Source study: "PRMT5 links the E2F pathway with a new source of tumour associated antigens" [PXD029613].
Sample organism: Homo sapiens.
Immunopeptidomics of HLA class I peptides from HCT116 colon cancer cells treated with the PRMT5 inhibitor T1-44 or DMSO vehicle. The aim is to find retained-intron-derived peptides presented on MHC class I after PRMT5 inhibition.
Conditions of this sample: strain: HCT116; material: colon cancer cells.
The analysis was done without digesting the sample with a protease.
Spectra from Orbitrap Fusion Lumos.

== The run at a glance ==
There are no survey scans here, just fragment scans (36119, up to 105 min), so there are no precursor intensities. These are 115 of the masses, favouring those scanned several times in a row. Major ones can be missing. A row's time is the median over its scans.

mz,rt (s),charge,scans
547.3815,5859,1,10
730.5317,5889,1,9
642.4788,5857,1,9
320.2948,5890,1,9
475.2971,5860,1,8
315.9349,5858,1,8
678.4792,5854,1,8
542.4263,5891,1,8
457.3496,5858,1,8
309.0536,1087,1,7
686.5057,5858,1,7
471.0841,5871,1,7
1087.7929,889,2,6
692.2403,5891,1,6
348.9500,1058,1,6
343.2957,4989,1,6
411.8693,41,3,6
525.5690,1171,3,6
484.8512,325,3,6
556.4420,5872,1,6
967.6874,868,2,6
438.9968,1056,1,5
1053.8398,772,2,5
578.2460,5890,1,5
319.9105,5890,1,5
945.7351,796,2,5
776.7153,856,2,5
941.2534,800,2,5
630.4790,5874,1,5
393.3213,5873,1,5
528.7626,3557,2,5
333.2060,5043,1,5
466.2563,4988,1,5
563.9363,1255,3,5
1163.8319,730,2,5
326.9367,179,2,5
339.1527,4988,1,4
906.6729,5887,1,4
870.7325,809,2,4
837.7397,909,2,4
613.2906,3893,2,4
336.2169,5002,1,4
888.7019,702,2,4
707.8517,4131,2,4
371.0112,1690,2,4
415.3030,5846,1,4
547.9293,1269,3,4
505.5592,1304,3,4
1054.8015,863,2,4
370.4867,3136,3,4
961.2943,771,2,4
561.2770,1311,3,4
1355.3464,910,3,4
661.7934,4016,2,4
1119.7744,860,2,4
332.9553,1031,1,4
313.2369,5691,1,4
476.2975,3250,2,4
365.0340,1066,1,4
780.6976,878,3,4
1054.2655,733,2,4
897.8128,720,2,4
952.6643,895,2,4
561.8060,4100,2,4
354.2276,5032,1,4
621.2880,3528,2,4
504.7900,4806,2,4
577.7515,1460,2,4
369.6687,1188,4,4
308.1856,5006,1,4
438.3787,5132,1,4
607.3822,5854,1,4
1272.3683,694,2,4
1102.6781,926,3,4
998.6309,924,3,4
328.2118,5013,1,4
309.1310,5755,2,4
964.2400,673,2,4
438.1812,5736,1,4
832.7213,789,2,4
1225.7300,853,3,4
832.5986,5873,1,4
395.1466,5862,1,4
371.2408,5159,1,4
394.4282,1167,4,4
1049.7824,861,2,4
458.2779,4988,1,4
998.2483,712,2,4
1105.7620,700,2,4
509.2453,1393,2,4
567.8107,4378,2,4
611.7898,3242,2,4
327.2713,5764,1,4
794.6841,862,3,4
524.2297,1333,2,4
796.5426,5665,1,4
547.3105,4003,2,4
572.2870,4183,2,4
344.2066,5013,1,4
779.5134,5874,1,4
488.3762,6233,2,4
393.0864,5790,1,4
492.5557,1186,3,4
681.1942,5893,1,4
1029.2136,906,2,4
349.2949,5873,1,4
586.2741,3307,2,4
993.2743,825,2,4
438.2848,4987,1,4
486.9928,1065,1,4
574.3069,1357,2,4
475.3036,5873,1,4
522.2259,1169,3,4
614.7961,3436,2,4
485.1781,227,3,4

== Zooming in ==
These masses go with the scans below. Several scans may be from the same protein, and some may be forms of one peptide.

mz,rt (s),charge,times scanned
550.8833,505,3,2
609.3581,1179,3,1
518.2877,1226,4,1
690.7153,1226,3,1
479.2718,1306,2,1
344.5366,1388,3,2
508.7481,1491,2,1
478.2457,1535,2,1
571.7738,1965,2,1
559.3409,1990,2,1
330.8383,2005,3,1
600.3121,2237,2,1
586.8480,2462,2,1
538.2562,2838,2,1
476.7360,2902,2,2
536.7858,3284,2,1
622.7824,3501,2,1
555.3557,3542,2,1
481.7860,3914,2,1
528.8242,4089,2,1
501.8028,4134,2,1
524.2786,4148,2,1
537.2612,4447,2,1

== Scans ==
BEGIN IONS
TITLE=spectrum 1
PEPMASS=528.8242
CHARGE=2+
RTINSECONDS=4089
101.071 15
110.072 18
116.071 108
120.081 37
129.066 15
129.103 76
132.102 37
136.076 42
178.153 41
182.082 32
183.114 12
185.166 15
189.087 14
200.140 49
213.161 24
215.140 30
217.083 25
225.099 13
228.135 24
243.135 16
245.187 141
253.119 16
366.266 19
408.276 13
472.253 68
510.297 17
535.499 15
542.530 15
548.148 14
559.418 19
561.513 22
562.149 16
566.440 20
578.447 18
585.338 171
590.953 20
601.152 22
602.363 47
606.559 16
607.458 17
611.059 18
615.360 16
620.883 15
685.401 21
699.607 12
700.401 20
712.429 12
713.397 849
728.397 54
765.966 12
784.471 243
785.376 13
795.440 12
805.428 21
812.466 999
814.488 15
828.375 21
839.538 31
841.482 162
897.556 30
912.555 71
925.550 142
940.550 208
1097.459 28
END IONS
Sequences that fit:
#1 RVSELQVLL (0.90)
Marked peaks: 812.466 is b7, 713.397 is b6, 784.471 is a7, 585.338 is b5, 925.550 is b8, 245.187 is y2, 472.253 is b4, 200.140 is internal QV-CO, 132.102 is y1, 897.556 is a8, 215.140 is internal EL-CO, 217.083 is internal SE, 213.161 is internal VL, 228.135 is internal QV, 685.401 is a6, 243.135 is internal EL, 185.166 is internal VL-CO, 101.071 is Imm-Q, 189.087 is internal SE-CO, 795.440 is b7-NH3

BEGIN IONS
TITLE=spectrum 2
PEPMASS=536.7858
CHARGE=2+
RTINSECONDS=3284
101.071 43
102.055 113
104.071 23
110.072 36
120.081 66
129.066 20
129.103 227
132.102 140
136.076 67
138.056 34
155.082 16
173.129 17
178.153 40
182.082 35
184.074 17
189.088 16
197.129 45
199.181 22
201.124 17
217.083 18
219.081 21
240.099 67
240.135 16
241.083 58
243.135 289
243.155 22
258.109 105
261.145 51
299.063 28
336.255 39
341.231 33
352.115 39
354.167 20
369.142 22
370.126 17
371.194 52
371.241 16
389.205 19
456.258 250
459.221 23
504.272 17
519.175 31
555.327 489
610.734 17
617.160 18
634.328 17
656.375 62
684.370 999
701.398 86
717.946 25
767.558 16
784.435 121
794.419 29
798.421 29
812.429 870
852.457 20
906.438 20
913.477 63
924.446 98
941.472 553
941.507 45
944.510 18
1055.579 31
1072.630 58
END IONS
Sequences that fit:
#1 RLADVEQEL (0.95)
Protein: Disks large homolog 5 (DLG5, Q8TDM6)
Marked peaks: 684.370 is b6, 812.429 is b7, 941.472 is b8, 555.327 is b5, 243.135 is y2-H2O, 456.258 is b4, 132.102 is y1, 784.435 is a7, 102.055 is Imm-E, 258.109 is internal EQ, 924.446 is b8-NH3, 240.099 is internal EQ-H2O, 913.477 is a8, 656.375 is a6, 371.194 is y3-H2O, 261.145 is y2, 101.071 is Imm-Q, 341.231 is b3, 794.419 is b7-H2O, 389.205 is y3

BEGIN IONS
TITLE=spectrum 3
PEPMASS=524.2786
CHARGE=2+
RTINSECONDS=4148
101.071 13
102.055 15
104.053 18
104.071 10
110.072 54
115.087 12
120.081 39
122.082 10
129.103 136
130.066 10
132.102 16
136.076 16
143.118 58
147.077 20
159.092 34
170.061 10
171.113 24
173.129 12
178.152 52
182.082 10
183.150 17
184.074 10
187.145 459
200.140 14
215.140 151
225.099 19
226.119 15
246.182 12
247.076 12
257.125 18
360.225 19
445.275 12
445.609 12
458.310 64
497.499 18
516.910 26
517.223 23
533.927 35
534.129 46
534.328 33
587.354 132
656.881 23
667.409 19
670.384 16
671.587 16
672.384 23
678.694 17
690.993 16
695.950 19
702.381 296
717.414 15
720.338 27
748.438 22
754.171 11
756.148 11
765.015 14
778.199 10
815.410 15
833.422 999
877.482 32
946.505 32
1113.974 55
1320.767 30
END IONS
Sequences that fit:
#1 TLMDEGLRL (0.99)
Protein: NGFI-A-binding protein 2 (NAB2, Q15742)
Marked peaks: 833.422 is y7, 187.145 is a2, 702.381 is y6, 215.140 is b2, 587.354 is y5, 458.310 is y4, 143.118 is internal GL-CO, 946.505 is y8, 171.113 is internal GL, 104.053 is Imm-M, 132.102 is y1, 102.055 is Imm-E, 815.410 is y7-H2O, 247.076 is internal MD

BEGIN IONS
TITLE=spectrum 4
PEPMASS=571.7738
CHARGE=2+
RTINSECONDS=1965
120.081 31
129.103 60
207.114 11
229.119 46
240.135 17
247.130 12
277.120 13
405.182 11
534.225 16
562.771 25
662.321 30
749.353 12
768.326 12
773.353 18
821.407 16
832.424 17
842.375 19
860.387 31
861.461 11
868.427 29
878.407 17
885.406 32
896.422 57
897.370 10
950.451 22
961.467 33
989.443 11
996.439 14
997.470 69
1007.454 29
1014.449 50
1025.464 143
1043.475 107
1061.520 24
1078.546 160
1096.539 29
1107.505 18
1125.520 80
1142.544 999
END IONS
Sequences that fit:
#1 KEM[Oxidation]EKSFEV (0.99)
Protein: Protein CDV3 homolog (CDV3, Q9UKY7)
Marked peaks: 1142.544 is parent, 1025.464 is b8, 997.470 is a8, 896.422 is b7, 1014.449 is y8, 229.119 is y2-H2O, 961.467 is b8-CH4SO, 885.406 is y7, 120.081 is Imm-F, 662.321 is b5, 1007.454 is b8-H2O, 868.427 is a7, 562.771 is parent-H2O^2+, 950.451 is y8-CH4SO, 240.135 is b2-H2O, 832.424 is b7-CH4SO, 878.407 is b7-H2O, 821.407 is y7-CH4SO, 534.225 is b4, 996.439 is y8-H2O, 247.130 is y2, 749.353 is b6, 405.182 is b3

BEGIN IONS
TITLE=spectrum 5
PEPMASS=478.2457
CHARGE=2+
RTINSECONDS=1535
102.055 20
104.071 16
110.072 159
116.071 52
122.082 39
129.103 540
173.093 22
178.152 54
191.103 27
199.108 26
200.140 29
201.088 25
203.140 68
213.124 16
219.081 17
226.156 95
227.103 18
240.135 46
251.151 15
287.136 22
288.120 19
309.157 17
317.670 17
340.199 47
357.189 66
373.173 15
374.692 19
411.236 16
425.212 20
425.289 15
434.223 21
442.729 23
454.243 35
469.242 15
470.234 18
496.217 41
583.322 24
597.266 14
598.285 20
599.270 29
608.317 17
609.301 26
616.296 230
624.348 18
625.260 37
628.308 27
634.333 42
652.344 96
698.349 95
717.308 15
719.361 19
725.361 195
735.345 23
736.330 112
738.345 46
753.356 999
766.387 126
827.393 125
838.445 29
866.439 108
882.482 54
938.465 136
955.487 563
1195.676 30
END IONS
Sequences that fit:
#1 KEDTAAHIA (0.99)
Protein: Centrosomal protein of 162 kDa (CEP162, Q5TB80)
Marked peaks: 753.356 is b7, 955.487 is parent, 616.296 is b6, 725.361 is a7, 110.072 is Imm-H, 827.393 is y8, 736.330 is b7-NH3, 866.439 is b8, 698.349 is y7, 203.140 is y2, 340.199 is y3, 240.135 is b2-H2O, 838.445 is a8, 599.270 is b6-NH3, 583.322 is y6, 735.345 is b7-H2O, 173.093 is internal TA, 598.285 is b6-H2O, 102.055 is Imm-E, 425.212 is b8-NH3^2+, 288.120 is internal DTA, 411.236 is y4, 373.173 is b3, 251.151 is internal HI, 469.242 is parent-H2O^2+

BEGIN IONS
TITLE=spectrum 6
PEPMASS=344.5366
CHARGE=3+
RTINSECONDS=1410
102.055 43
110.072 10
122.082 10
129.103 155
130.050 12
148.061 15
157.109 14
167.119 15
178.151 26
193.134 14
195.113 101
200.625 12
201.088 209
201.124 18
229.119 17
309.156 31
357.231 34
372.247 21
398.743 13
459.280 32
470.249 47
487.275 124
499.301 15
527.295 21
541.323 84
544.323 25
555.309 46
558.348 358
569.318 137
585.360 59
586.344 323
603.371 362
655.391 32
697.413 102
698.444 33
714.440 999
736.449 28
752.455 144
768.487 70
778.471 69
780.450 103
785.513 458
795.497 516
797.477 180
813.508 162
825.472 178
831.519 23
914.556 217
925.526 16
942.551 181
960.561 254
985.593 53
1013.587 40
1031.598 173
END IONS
Sequences that fit:
#1 RRSSVKVEA (0.99)
Protein: NGFI-A-binding protein 2 (NAB2, Q15742)
Marked peaks: 714.440 is b6, 795.497 is b7-H2O, 785.513 is a7, 558.348 is a5, 586.344 is b5, 914.556 is a8, 201.088 is y2-H2O, 942.551 is b8, 1031.598 is parent, 813.508 is b7, 569.318 is b5-NH3, 487.275 is b4, 697.413 is b6-NH3, 470.249 is b4-NH3, 102.055 is Imm-E, 459.280 is a4, 372.247 is a3, 201.124 is internal VE-CO, 229.119 is internal VE, 925.526 is b8-NH3, 157.109 is b2^2+, 398.743 is b7-NH3^2+, 200.625 is b3^2+

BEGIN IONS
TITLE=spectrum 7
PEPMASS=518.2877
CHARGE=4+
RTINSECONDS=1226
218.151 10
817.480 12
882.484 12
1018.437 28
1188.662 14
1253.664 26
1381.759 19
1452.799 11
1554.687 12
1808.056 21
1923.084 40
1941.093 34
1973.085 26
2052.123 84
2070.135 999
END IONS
Sequences that fit:
#1 PKRKAEGDAKGDKAKVKDE (0.90)
Protein: Non-histone chromosomal protein HMG-17 (HMGN2, P05204)
Marked peaks: 2070.135 is parent, 1923.084 is b18, 1253.664 is b12, 1973.085 is y18, 1808.056 is b17, 1381.759 is b13, 1188.662 is y11, 817.480 is y7, 882.484 is b8, 1452.799 is b14

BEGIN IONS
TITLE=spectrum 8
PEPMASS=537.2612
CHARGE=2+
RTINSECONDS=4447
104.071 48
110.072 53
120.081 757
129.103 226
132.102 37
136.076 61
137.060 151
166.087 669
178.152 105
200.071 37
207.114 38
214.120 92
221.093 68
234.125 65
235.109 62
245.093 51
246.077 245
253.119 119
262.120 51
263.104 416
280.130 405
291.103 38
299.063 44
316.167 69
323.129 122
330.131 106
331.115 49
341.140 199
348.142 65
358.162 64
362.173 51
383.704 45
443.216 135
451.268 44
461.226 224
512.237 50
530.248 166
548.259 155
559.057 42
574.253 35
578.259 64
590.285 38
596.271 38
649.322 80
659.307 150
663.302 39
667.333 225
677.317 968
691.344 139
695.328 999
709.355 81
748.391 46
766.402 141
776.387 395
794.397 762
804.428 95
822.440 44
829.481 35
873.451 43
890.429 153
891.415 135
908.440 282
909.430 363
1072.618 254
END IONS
Sequences that fit:
#1 TVETYTVNF (0.75)
#2 another sequence or form (0.25)
Protein: Adipocyte enhancer-binding protein 1 (AEBP1, Q8IUX7), if the peptide is right
Marked peaks: 695.328 is b6, 677.317 is b6-H2O, 794.397 is b7, 120.081 is Imm-F, 166.087 is y1, 263.104 is y2-NH3, 280.130 is y2, 776.387 is b7-H2O, 908.440 is b8, 667.333 is a6, 890.429 is b8-H2O, 766.402 is a7, 891.415 is b8-NH3, 214.120 is internal VN, 136.076 is Imm-Y, 262.120 is y2-H2O, 362.173 is y3-NH3

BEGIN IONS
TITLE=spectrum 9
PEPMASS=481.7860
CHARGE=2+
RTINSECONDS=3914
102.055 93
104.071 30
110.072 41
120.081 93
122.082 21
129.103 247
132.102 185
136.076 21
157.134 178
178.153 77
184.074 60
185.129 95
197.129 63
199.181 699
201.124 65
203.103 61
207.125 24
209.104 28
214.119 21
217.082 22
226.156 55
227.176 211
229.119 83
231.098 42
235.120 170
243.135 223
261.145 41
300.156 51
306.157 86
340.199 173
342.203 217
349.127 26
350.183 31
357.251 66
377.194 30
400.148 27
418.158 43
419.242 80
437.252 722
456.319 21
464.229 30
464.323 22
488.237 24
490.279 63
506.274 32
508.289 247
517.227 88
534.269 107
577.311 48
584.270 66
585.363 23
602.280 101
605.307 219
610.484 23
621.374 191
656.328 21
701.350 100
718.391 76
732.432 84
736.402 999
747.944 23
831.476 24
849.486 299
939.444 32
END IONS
Sequences that fit:
#1 LLDIAPHAI (0.99)
Protein: Disks large homolog 5 (DLG5, Q8TDM6)
Marked peaks: 736.402 is y7, 437.252 is y4, 199.181 is a2, 849.486 is y8, 508.289 is y5, 342.203 is b3, 227.176 is b2, 621.374 is y6, 132.102 is y1, 340.199 is y3, 235.120 is internal PH, 185.129 is y2-H2O, 306.157 is internal APH, 229.119 is internal LD, 419.242 is y4-H2O, 718.391 is y7-H2O, 201.124 is internal LD-CO, 300.156 is internal DIA, 110.072 is Imm-H, 377.194 is internal APHA, 209.104 is internal HA, 207.125 is internal PH-CO, 831.476 is b8

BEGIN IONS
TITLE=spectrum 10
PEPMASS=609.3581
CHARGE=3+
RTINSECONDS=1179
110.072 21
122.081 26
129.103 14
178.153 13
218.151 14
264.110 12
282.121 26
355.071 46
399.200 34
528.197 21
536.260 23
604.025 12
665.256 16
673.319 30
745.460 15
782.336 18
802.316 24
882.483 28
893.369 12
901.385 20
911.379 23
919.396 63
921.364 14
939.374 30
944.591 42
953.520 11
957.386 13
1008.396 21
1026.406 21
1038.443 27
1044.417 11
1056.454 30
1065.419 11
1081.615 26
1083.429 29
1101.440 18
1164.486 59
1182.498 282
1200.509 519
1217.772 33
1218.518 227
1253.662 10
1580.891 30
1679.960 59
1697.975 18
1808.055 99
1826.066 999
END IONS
Relative to scan 7, this peptide measures about 244.07 Da lighter. The peaks in common include scan 7's b8 and b12. Moved by the same mass: scan 7's y11 to 944.591 (y9 here).
Sequences that fit:
#1 PKRKAEGDAKGDKAKVK (0.90)
Protein: Non-histone chromosomal protein HMG-17 (HMGN2, P05204)
Marked peaks: 1826.066 is parent, 1679.960 is b16, 944.591 is y9, 1580.891 is b15, 882.483 is b8, 1081.615 is b10, 745.460 is y7, 129.103 is y1-H2O, 953.520 is b9, 1253.662 is b12

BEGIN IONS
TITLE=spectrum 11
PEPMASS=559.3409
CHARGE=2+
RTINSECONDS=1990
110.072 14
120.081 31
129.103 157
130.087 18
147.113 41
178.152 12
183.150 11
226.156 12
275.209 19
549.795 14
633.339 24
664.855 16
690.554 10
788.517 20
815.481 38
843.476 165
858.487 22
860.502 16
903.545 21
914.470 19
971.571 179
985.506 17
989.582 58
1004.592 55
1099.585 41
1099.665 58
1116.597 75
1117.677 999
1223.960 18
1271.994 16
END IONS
Sequences that fit:
#1 ITDRFPLKK (0.99)
Protein: Rho guanine nucleotide exchange factor 12 (ARHGEF12, Q9NZN5)
Marked peaks: 1117.677 is parent, 971.571 is b8, 843.476 is b7, 129.103 is y1-H2O, 1004.592 is y8, 147.113 is y1, 815.481 is a7, 120.081 is Imm-F, 633.339 is b5, 903.545 is y7, 788.517 is y6, 275.209 is y2, 130.087 is y1-NH3

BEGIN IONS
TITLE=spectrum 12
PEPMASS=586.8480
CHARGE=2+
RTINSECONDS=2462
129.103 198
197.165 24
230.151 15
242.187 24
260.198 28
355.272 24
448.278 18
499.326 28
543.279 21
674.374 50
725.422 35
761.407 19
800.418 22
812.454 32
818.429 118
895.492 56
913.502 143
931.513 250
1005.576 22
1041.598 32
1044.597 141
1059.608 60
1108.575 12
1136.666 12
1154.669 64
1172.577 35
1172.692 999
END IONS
Sequences that fit:
#1 KLLGSPESTKL (0.99)
Protein: Man(5)GlcNAc(2)-PP-dolichol translocation protein RFT1 (RFT1, Q96AA3)
Marked peaks: 1172.692 is parent, 931.513 is y9, 913.502 is b9, 1044.597 is y10, 818.429 is y8, 895.492 is b9-H2O, 674.374 is y6, 725.422 is b7, 812.454 is b8, 1041.598 is b10, 499.326 is b5, 260.198 is y2, 242.187 is b2, 355.272 is b3, 800.418 is y8-H2O, 543.279 is internal PESTK, 761.407 is y7, 448.278 is y4, 230.151 is internal TK

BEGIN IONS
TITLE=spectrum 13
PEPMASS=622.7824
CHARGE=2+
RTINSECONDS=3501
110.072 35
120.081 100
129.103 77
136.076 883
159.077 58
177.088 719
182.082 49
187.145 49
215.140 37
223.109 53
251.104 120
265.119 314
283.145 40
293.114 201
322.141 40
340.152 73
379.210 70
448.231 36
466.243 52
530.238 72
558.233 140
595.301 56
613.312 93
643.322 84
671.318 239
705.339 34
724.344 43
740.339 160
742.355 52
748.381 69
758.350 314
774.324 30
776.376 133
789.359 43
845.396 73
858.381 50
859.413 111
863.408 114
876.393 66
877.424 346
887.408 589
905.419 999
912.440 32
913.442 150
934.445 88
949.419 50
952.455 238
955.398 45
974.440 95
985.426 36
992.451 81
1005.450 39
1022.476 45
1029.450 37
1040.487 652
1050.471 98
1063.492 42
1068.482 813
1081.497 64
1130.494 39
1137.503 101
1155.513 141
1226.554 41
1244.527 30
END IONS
Sequences that fit:
#1 YEAGHLSFYSA (0.99)
Protein: E3 ubiquitin-protein ligase TRIM11 (TRIM11, Q96F44)
Marked peaks: 905.419 is b8, 136.076 is Imm-Y, 1068.482 is b9, 177.088 is y2, 1040.487 is a9, 887.408 is b8-H2O, 877.424 is a8, 265.119 is a2, 758.350 is b7, 671.318 is b6, 952.455 is y9, 293.114 is b2, 740.339 is b7-H2O, 1155.513 is b10, 558.233 is b5, 251.104 is internal YS, 863.408 is y8-H2O, 1137.503 is b10-H2O, 120.081 is Imm-F, 1050.471 is b9-H2O, 934.445 is y9-H2O, 643.322 is a6, 340.152 is y3, 530.238 is a5, 379.210 is internal AGHL, 1081.497 is y10, 159.077 is y2-H2O, 223.109 is internal YS-CO, 1063.492 is y10-H2O, 322.141 is y3-H2O, 110.072 is Imm-H

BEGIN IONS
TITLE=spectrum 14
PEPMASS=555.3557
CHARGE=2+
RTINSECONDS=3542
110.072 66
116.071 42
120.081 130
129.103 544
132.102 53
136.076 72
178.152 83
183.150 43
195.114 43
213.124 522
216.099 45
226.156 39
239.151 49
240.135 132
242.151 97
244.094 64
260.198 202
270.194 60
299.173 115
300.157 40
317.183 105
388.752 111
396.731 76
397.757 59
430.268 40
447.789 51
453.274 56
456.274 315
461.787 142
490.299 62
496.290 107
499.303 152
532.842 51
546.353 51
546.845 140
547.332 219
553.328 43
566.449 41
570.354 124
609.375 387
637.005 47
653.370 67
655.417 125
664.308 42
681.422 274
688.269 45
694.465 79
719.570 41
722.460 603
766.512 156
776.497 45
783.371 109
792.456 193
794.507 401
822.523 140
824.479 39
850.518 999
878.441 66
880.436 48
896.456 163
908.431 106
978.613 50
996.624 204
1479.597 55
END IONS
Sequences that fit:
#1 RLEPLLQKL (0.90)
#2 PLRLELQKL (0.10)
Protein: Modulator of apoptosis 1 (MOAP1, Q96BY2)
Marked peaks for the leading candidate: 850.518 is b7, 722.460 is b6, 609.375 is b5, 260.198 is y2, 546.845 is parent-NH3^2+, 822.523 is a7, 240.135 is b4-NH3^2+, 496.290 is b4, 694.465 is a6, 270.194 is b2, 453.274 is internal LEPL, 132.102 is y1, 546.353 is parent-H2O^2+, 978.613 is b8
Another precursor seems to contribute: RLWPKIQGL (2+, m/z 555.84): 317.183 is y3, 430.268 is y4, 456.274 is b3, 553.328 is b4, 655.417 is y6, 681.422 is b5, 794.507 is b6

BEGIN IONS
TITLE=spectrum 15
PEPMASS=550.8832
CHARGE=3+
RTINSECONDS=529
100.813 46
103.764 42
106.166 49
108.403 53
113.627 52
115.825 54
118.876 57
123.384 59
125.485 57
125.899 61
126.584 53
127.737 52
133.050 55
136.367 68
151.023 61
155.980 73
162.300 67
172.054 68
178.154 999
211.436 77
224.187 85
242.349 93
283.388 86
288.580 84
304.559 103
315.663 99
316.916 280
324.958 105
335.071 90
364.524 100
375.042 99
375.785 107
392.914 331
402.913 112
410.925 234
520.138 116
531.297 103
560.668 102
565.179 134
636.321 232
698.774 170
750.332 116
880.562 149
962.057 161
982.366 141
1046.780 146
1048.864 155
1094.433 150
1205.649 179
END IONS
Sequences that fit: unassigned

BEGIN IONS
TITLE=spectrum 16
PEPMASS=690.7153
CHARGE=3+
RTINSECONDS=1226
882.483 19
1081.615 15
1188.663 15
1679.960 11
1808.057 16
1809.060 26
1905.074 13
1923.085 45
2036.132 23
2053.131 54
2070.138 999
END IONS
Same neutral mass as scan 7, in a different charge state and at about the same time. Shared peaks include that scan's b8, b17, b18 and y11.
Sequences that fit:
#1 PKRKAEGDAKGDKAKVKDE (0.90)
Protein: Non-histone chromosomal protein HMG-17 (HMGN2, P05204)
Marked peaks: 2070.138 is parent, 1923.085 is b18, 1809.060 is b17 iso1, 882.483 is b8, 1808.057 is b17, 1081.615 is b10, 1188.663 is y11, 1905.074 is b18-H2O, 1679.960 is b16

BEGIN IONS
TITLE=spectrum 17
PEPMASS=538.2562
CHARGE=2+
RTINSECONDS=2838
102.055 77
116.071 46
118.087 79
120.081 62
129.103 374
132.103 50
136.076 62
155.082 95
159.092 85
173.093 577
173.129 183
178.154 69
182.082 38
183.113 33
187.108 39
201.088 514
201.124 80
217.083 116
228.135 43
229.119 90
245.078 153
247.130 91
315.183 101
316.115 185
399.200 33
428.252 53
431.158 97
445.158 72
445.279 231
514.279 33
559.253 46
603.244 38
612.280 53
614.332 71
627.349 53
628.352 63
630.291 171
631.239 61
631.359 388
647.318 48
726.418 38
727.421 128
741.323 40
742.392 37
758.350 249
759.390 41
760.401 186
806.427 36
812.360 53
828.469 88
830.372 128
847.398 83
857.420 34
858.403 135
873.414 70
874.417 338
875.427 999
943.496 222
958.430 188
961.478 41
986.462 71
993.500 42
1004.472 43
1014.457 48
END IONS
Sequences that fit:
#1 AEDEWKAQV (0.99)
Protein: Nuclear mitotic apparatus protein 1 (NUMA1, Q14980)
Marked peaks: 875.427 is y7, 173.093 is a2, 201.088 is b2, 631.359 is y5, 445.279 is y4, 958.430 is b8, 760.401 is y6, 316.115 is b3, 245.078 is internal ED, 858.403 is y7-NH3, 830.372 is b7, 217.083 is internal ED-CO, 315.183 is internal WK, 431.158 is internal DEW, 229.119 is y2-NH3, 159.092 is Imm-W, 118.087 is y1, 102.055 is Imm-E, 445.158 is b4, 986.462 is y8-H2O, 614.332 is y5-NH3, 631.239 is b5, 428.252 is y4-NH3, 812.360 is b7-H2O, 559.253 is internal DEWK, 228.135 is y2-H2O, 1004.472 is y8, 741.323 is b6-H2O, 603.244 is a5, 742.392 is y6-H2O, 857.420 is y7-H2O, 514.279 is internal WKAQ

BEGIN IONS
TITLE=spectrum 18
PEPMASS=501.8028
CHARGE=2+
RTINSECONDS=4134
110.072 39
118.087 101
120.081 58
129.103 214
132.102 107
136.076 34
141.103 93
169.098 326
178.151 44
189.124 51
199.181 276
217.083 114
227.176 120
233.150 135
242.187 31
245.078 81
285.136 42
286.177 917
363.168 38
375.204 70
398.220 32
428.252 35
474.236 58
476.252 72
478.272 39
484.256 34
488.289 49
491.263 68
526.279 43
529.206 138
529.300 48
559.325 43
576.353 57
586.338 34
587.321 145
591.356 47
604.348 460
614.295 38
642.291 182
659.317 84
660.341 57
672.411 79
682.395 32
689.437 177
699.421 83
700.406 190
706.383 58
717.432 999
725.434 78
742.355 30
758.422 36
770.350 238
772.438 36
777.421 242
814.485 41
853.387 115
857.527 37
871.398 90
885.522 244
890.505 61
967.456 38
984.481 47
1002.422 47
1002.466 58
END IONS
Sequences that fit:
#1 KTFNLIPAV (0.99)
Protein: Large ribosomal subunit protein uL4m (MRPL4, Q9BYD3)
Marked peaks: 717.432 is b6, 286.177 is y3, 604.348 is b5, 169.098 is internal PA, 885.522 is b8, 700.406 is b6-NH3, 689.437 is a6, 587.321 is b5-NH3, 118.087 is y1, 141.103 is internal PA-CO, 699.421 is b6-H2O, 476.252 is internal TFNL, 375.204 is internal FNL, 491.263 is b4, 474.236 is b4-NH3, 120.081 is Imm-F, 576.353 is a5, 189.124 is y2, 488.289 is internal FNLI, 814.485 is b7, 363.168 is internal TFN, 857.527 is a8, 586.338 is b5-H2O
Another precursor seems to contribute: LLADLKTMV (2+, m/z 502.30): 227.176 is b2, 478.272 is y4, 591.356 is y5, 706.383 is y6, 777.421 is y7, 890.505 is y8

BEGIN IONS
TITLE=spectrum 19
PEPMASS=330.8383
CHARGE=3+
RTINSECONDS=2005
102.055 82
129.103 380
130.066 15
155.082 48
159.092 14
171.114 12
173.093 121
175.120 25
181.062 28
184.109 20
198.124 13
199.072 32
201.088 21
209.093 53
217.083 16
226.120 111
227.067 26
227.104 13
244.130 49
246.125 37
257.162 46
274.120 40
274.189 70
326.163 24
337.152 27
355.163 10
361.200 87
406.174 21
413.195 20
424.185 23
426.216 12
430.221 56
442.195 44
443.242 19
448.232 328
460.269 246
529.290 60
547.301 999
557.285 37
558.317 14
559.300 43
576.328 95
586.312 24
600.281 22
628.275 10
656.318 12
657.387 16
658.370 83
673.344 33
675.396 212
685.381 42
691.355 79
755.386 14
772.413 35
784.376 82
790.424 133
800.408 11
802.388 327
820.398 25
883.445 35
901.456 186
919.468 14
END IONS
Sequences that fit:
#1 AEDKSWRV (0.99)
Protein: Serine/threonine-protein phosphatase 2A 65 kDa regulatory subunit A alpha isoform (PPP2R1A, P30153) (or a close relative)
Marked peaks: 547.301 is y4, 460.269 is y3, 675.396 is y5, 901.456 is y7-H2O, 790.424 is y6, 173.093 is a2, 658.370 is y5-NH3, 102.055 is Imm-E, 274.189 is y2, 529.290 is y4-H2O, 430.221 is internal SWR, 244.130 is internal DK, 257.162 is y2-NH3, 274.120 is internal SW, 246.125 is internal SW-CO, 772.413 is y6-H2O, 201.088 is b2, 443.242 is y3-NH3, 657.387 is y5-H2O, 558.317 is internal KSWR, 159.092 is Imm-W, 919.468 is y7

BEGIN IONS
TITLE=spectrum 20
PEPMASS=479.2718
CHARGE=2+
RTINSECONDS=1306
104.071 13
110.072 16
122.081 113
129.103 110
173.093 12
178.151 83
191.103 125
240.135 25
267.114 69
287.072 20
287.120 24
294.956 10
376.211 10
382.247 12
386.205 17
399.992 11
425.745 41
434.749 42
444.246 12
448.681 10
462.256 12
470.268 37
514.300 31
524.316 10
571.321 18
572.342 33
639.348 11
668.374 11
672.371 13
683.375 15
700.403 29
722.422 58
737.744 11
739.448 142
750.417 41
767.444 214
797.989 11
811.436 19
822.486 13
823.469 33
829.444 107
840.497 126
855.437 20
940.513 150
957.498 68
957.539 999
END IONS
Sequences that fit:
#1 KEQKGPVTA (0.99)
Protein: Cleavage and polyadenylation specificity factor subunit 1 (CPSF1, Q10570)
Marked peaks: 957.539 is parent, 767.444 is b7, 739.448 is a7, 191.103 is y2, 829.444 is y8, 434.749 is b8^2+, 750.417 is b7-NH3, 425.745 is b8-H2O^2+, 470.268 is parent-H2O^2+, 572.342 is y6, 514.300 is b4, 700.403 is y7, 240.135 is b2-H2O, 811.436 is y8-H2O, 571.321 is b5, 386.205 is b3, 683.375 is y7-NH3, 173.093 is y2-H2O, 444.246 is y5, 382.247 is internal KGPV, 668.374 is b6

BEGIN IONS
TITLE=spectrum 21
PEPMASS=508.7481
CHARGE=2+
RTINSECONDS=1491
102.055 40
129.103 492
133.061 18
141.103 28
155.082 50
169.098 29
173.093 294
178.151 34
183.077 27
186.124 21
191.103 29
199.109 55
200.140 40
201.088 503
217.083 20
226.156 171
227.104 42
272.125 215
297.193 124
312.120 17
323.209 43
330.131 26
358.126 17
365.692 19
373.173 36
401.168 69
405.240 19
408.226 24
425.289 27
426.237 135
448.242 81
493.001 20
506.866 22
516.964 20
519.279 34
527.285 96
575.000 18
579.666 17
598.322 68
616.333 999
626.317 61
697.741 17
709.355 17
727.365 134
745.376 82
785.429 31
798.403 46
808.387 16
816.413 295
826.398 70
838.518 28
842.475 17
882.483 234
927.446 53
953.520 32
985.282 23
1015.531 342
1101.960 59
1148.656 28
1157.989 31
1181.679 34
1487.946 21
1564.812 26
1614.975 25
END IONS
Sequences that fit:
#1 AEAEPAKETA (0.99)
Protein: Unconventional myosin-XVB (MYO15B, Q96JP2)
Marked peaks: 616.333 is y6, 201.088 is b2, 816.413 is y8, 173.093 is a2, 272.125 is b3, 426.237 is internal EPAK, 727.365 is y7-H2O, 297.193 is internal PAK, 527.285 is internal PAKET, 745.376 is y7, 448.242 is y4, 826.398 is b8, 401.168 is b4, 598.322 is y6-H2O, 199.109 is internal EP-CO, 927.446 is b9, 798.403 is y8-H2O, 227.104 is internal EP, 200.140 is internal AK, 102.055 is Imm-E, 373.173 is a4, 519.279 is y5, 191.103 is y2, 169.098 is internal PA, 141.103 is internal PA-CO, 183.077 is b2-H2O, 330.131 is internal EAE, 312.120 is internal EAE-H2O, 808.387 is b8-H2O

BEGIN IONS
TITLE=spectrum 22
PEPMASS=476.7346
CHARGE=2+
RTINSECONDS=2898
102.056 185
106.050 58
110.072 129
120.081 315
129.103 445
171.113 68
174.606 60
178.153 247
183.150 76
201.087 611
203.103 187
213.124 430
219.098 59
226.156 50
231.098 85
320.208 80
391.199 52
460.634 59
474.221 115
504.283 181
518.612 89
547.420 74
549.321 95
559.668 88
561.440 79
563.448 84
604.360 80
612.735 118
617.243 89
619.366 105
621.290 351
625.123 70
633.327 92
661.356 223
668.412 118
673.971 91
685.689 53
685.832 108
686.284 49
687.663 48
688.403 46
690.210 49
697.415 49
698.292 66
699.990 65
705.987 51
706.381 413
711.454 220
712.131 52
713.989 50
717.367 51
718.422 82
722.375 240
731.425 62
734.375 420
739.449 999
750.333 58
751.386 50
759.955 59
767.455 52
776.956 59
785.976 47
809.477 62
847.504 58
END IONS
Sequences that fit:
#1 TEKDFLEA (0.90)
Protein: 26S proteasome regulatory subunit 7 (PSMC2, P35998)
Marked peaks: 201.087 is y2-H2O, 734.375 is b6, 706.381 is a6, 621.290 is b5, 120.081 is Imm-F, 722.375 is y6, 203.103 is a2, 102.056 is Imm-E, 504.283 is internal KDFL, 474.221 is b4, 231.098 is b2, 219.098 is y2, 391.199 is internal KDF

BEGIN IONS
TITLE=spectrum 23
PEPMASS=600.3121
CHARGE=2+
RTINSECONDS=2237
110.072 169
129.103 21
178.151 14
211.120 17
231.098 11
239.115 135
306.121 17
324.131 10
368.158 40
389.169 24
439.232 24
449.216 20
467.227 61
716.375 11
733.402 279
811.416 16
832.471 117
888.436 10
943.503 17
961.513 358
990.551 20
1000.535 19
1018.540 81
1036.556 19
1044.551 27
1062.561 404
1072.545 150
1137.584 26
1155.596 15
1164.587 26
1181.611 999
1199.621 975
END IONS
Sequences that fit:
#1 HTEVPARNLY (0.99)
Protein: Receptor-type tyrosine-protein phosphatase F (PTPRF, P10586)
Marked peaks: 1199.621 is parent, 1062.561 is y9, 961.513 is y8, 733.402 is y6, 110.072 is Imm-H, 239.115 is b2, 832.471 is y7, 1018.540 is b9, 467.227 is b4, 368.158 is b3, 1044.551 is y9-H2O, 439.232 is a4, 449.216 is b4-H2O, 990.551 is a9, 1000.535 is b9-H2O, 943.503 is y8-H2O, 211.120 is a2, 716.375 is y6-NH3, 231.098 is internal TE, 888.436 is b8-NH3

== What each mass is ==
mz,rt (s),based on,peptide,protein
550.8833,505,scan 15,unknown,-
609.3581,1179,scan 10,PKRKAEGDAKGDKAKVK,HMGN2
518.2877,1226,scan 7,PKRKAEGDAKGDKAKVKDE,HMGN2
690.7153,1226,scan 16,PKRKAEGDAKGDKAKVKDE,HMGN2
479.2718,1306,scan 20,KEQKGPVTA,CPSF1
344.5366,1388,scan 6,RRSSVKVEA,NAB2
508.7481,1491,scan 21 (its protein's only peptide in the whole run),AEAEPAKETA,MYO15B (rests on one peptide)
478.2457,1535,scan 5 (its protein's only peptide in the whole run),KEDTAAHIA,CEP162 (rests on one peptide)
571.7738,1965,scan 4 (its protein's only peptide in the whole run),KEM[Oxidation]EKSFEV,CDV3 (rests on one peptide)
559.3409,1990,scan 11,ITDRFPLKK,ARHGEF12
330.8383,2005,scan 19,AEDKSWRV,PPP2R1A (or a close relative)
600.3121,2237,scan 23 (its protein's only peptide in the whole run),HTEVPARNLY,PTPRF (rests on one peptide)
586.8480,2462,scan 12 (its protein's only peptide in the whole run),KLLGSPESTKL,RFT1 (rests on one peptide)
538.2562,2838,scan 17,AEDEWKAQV,NUMA1
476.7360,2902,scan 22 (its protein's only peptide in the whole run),TEKDFLEA,PSMC2 (rests on one peptide)
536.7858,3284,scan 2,RLADVEQEL,DLG5
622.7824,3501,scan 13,YEAGHLSFYSA,TRIM11
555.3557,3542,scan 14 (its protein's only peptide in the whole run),RLEPLLQKL,MOAP1 (rests on one peptide)
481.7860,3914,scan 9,LLDIAPHAI,DLG5
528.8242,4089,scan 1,RVSELQVLL,-
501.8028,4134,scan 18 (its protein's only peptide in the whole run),KTFNLIPAV,MRPL4 (rests on one peptide)
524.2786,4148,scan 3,TLMDEGLRL,NAB2
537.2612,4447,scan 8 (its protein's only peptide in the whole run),TVETYTVNF (uncertain),"AEBP1, if the peptide is right (rests on one peptide)"

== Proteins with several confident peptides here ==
- Scans 2 and 9: 2 peptides of Disks large homolog 5 (DLG5, Q8TDM6). These scans cover residues 1604-1612 and 1817-1825 of its 1919 residues.
- Scans 3 and 6: 2 peptides of NGFI-A-binding protein 2 (NAB2, Q15742). These scans cover residues 458-466 and 512-520 of its 525 residues.
- Scans 7, 10 and 16: 2 peptides of Non-histone chromosomal protein HMG-17 (HMGN2, P05204). These scans cover residues 2-20 of its 90 residues.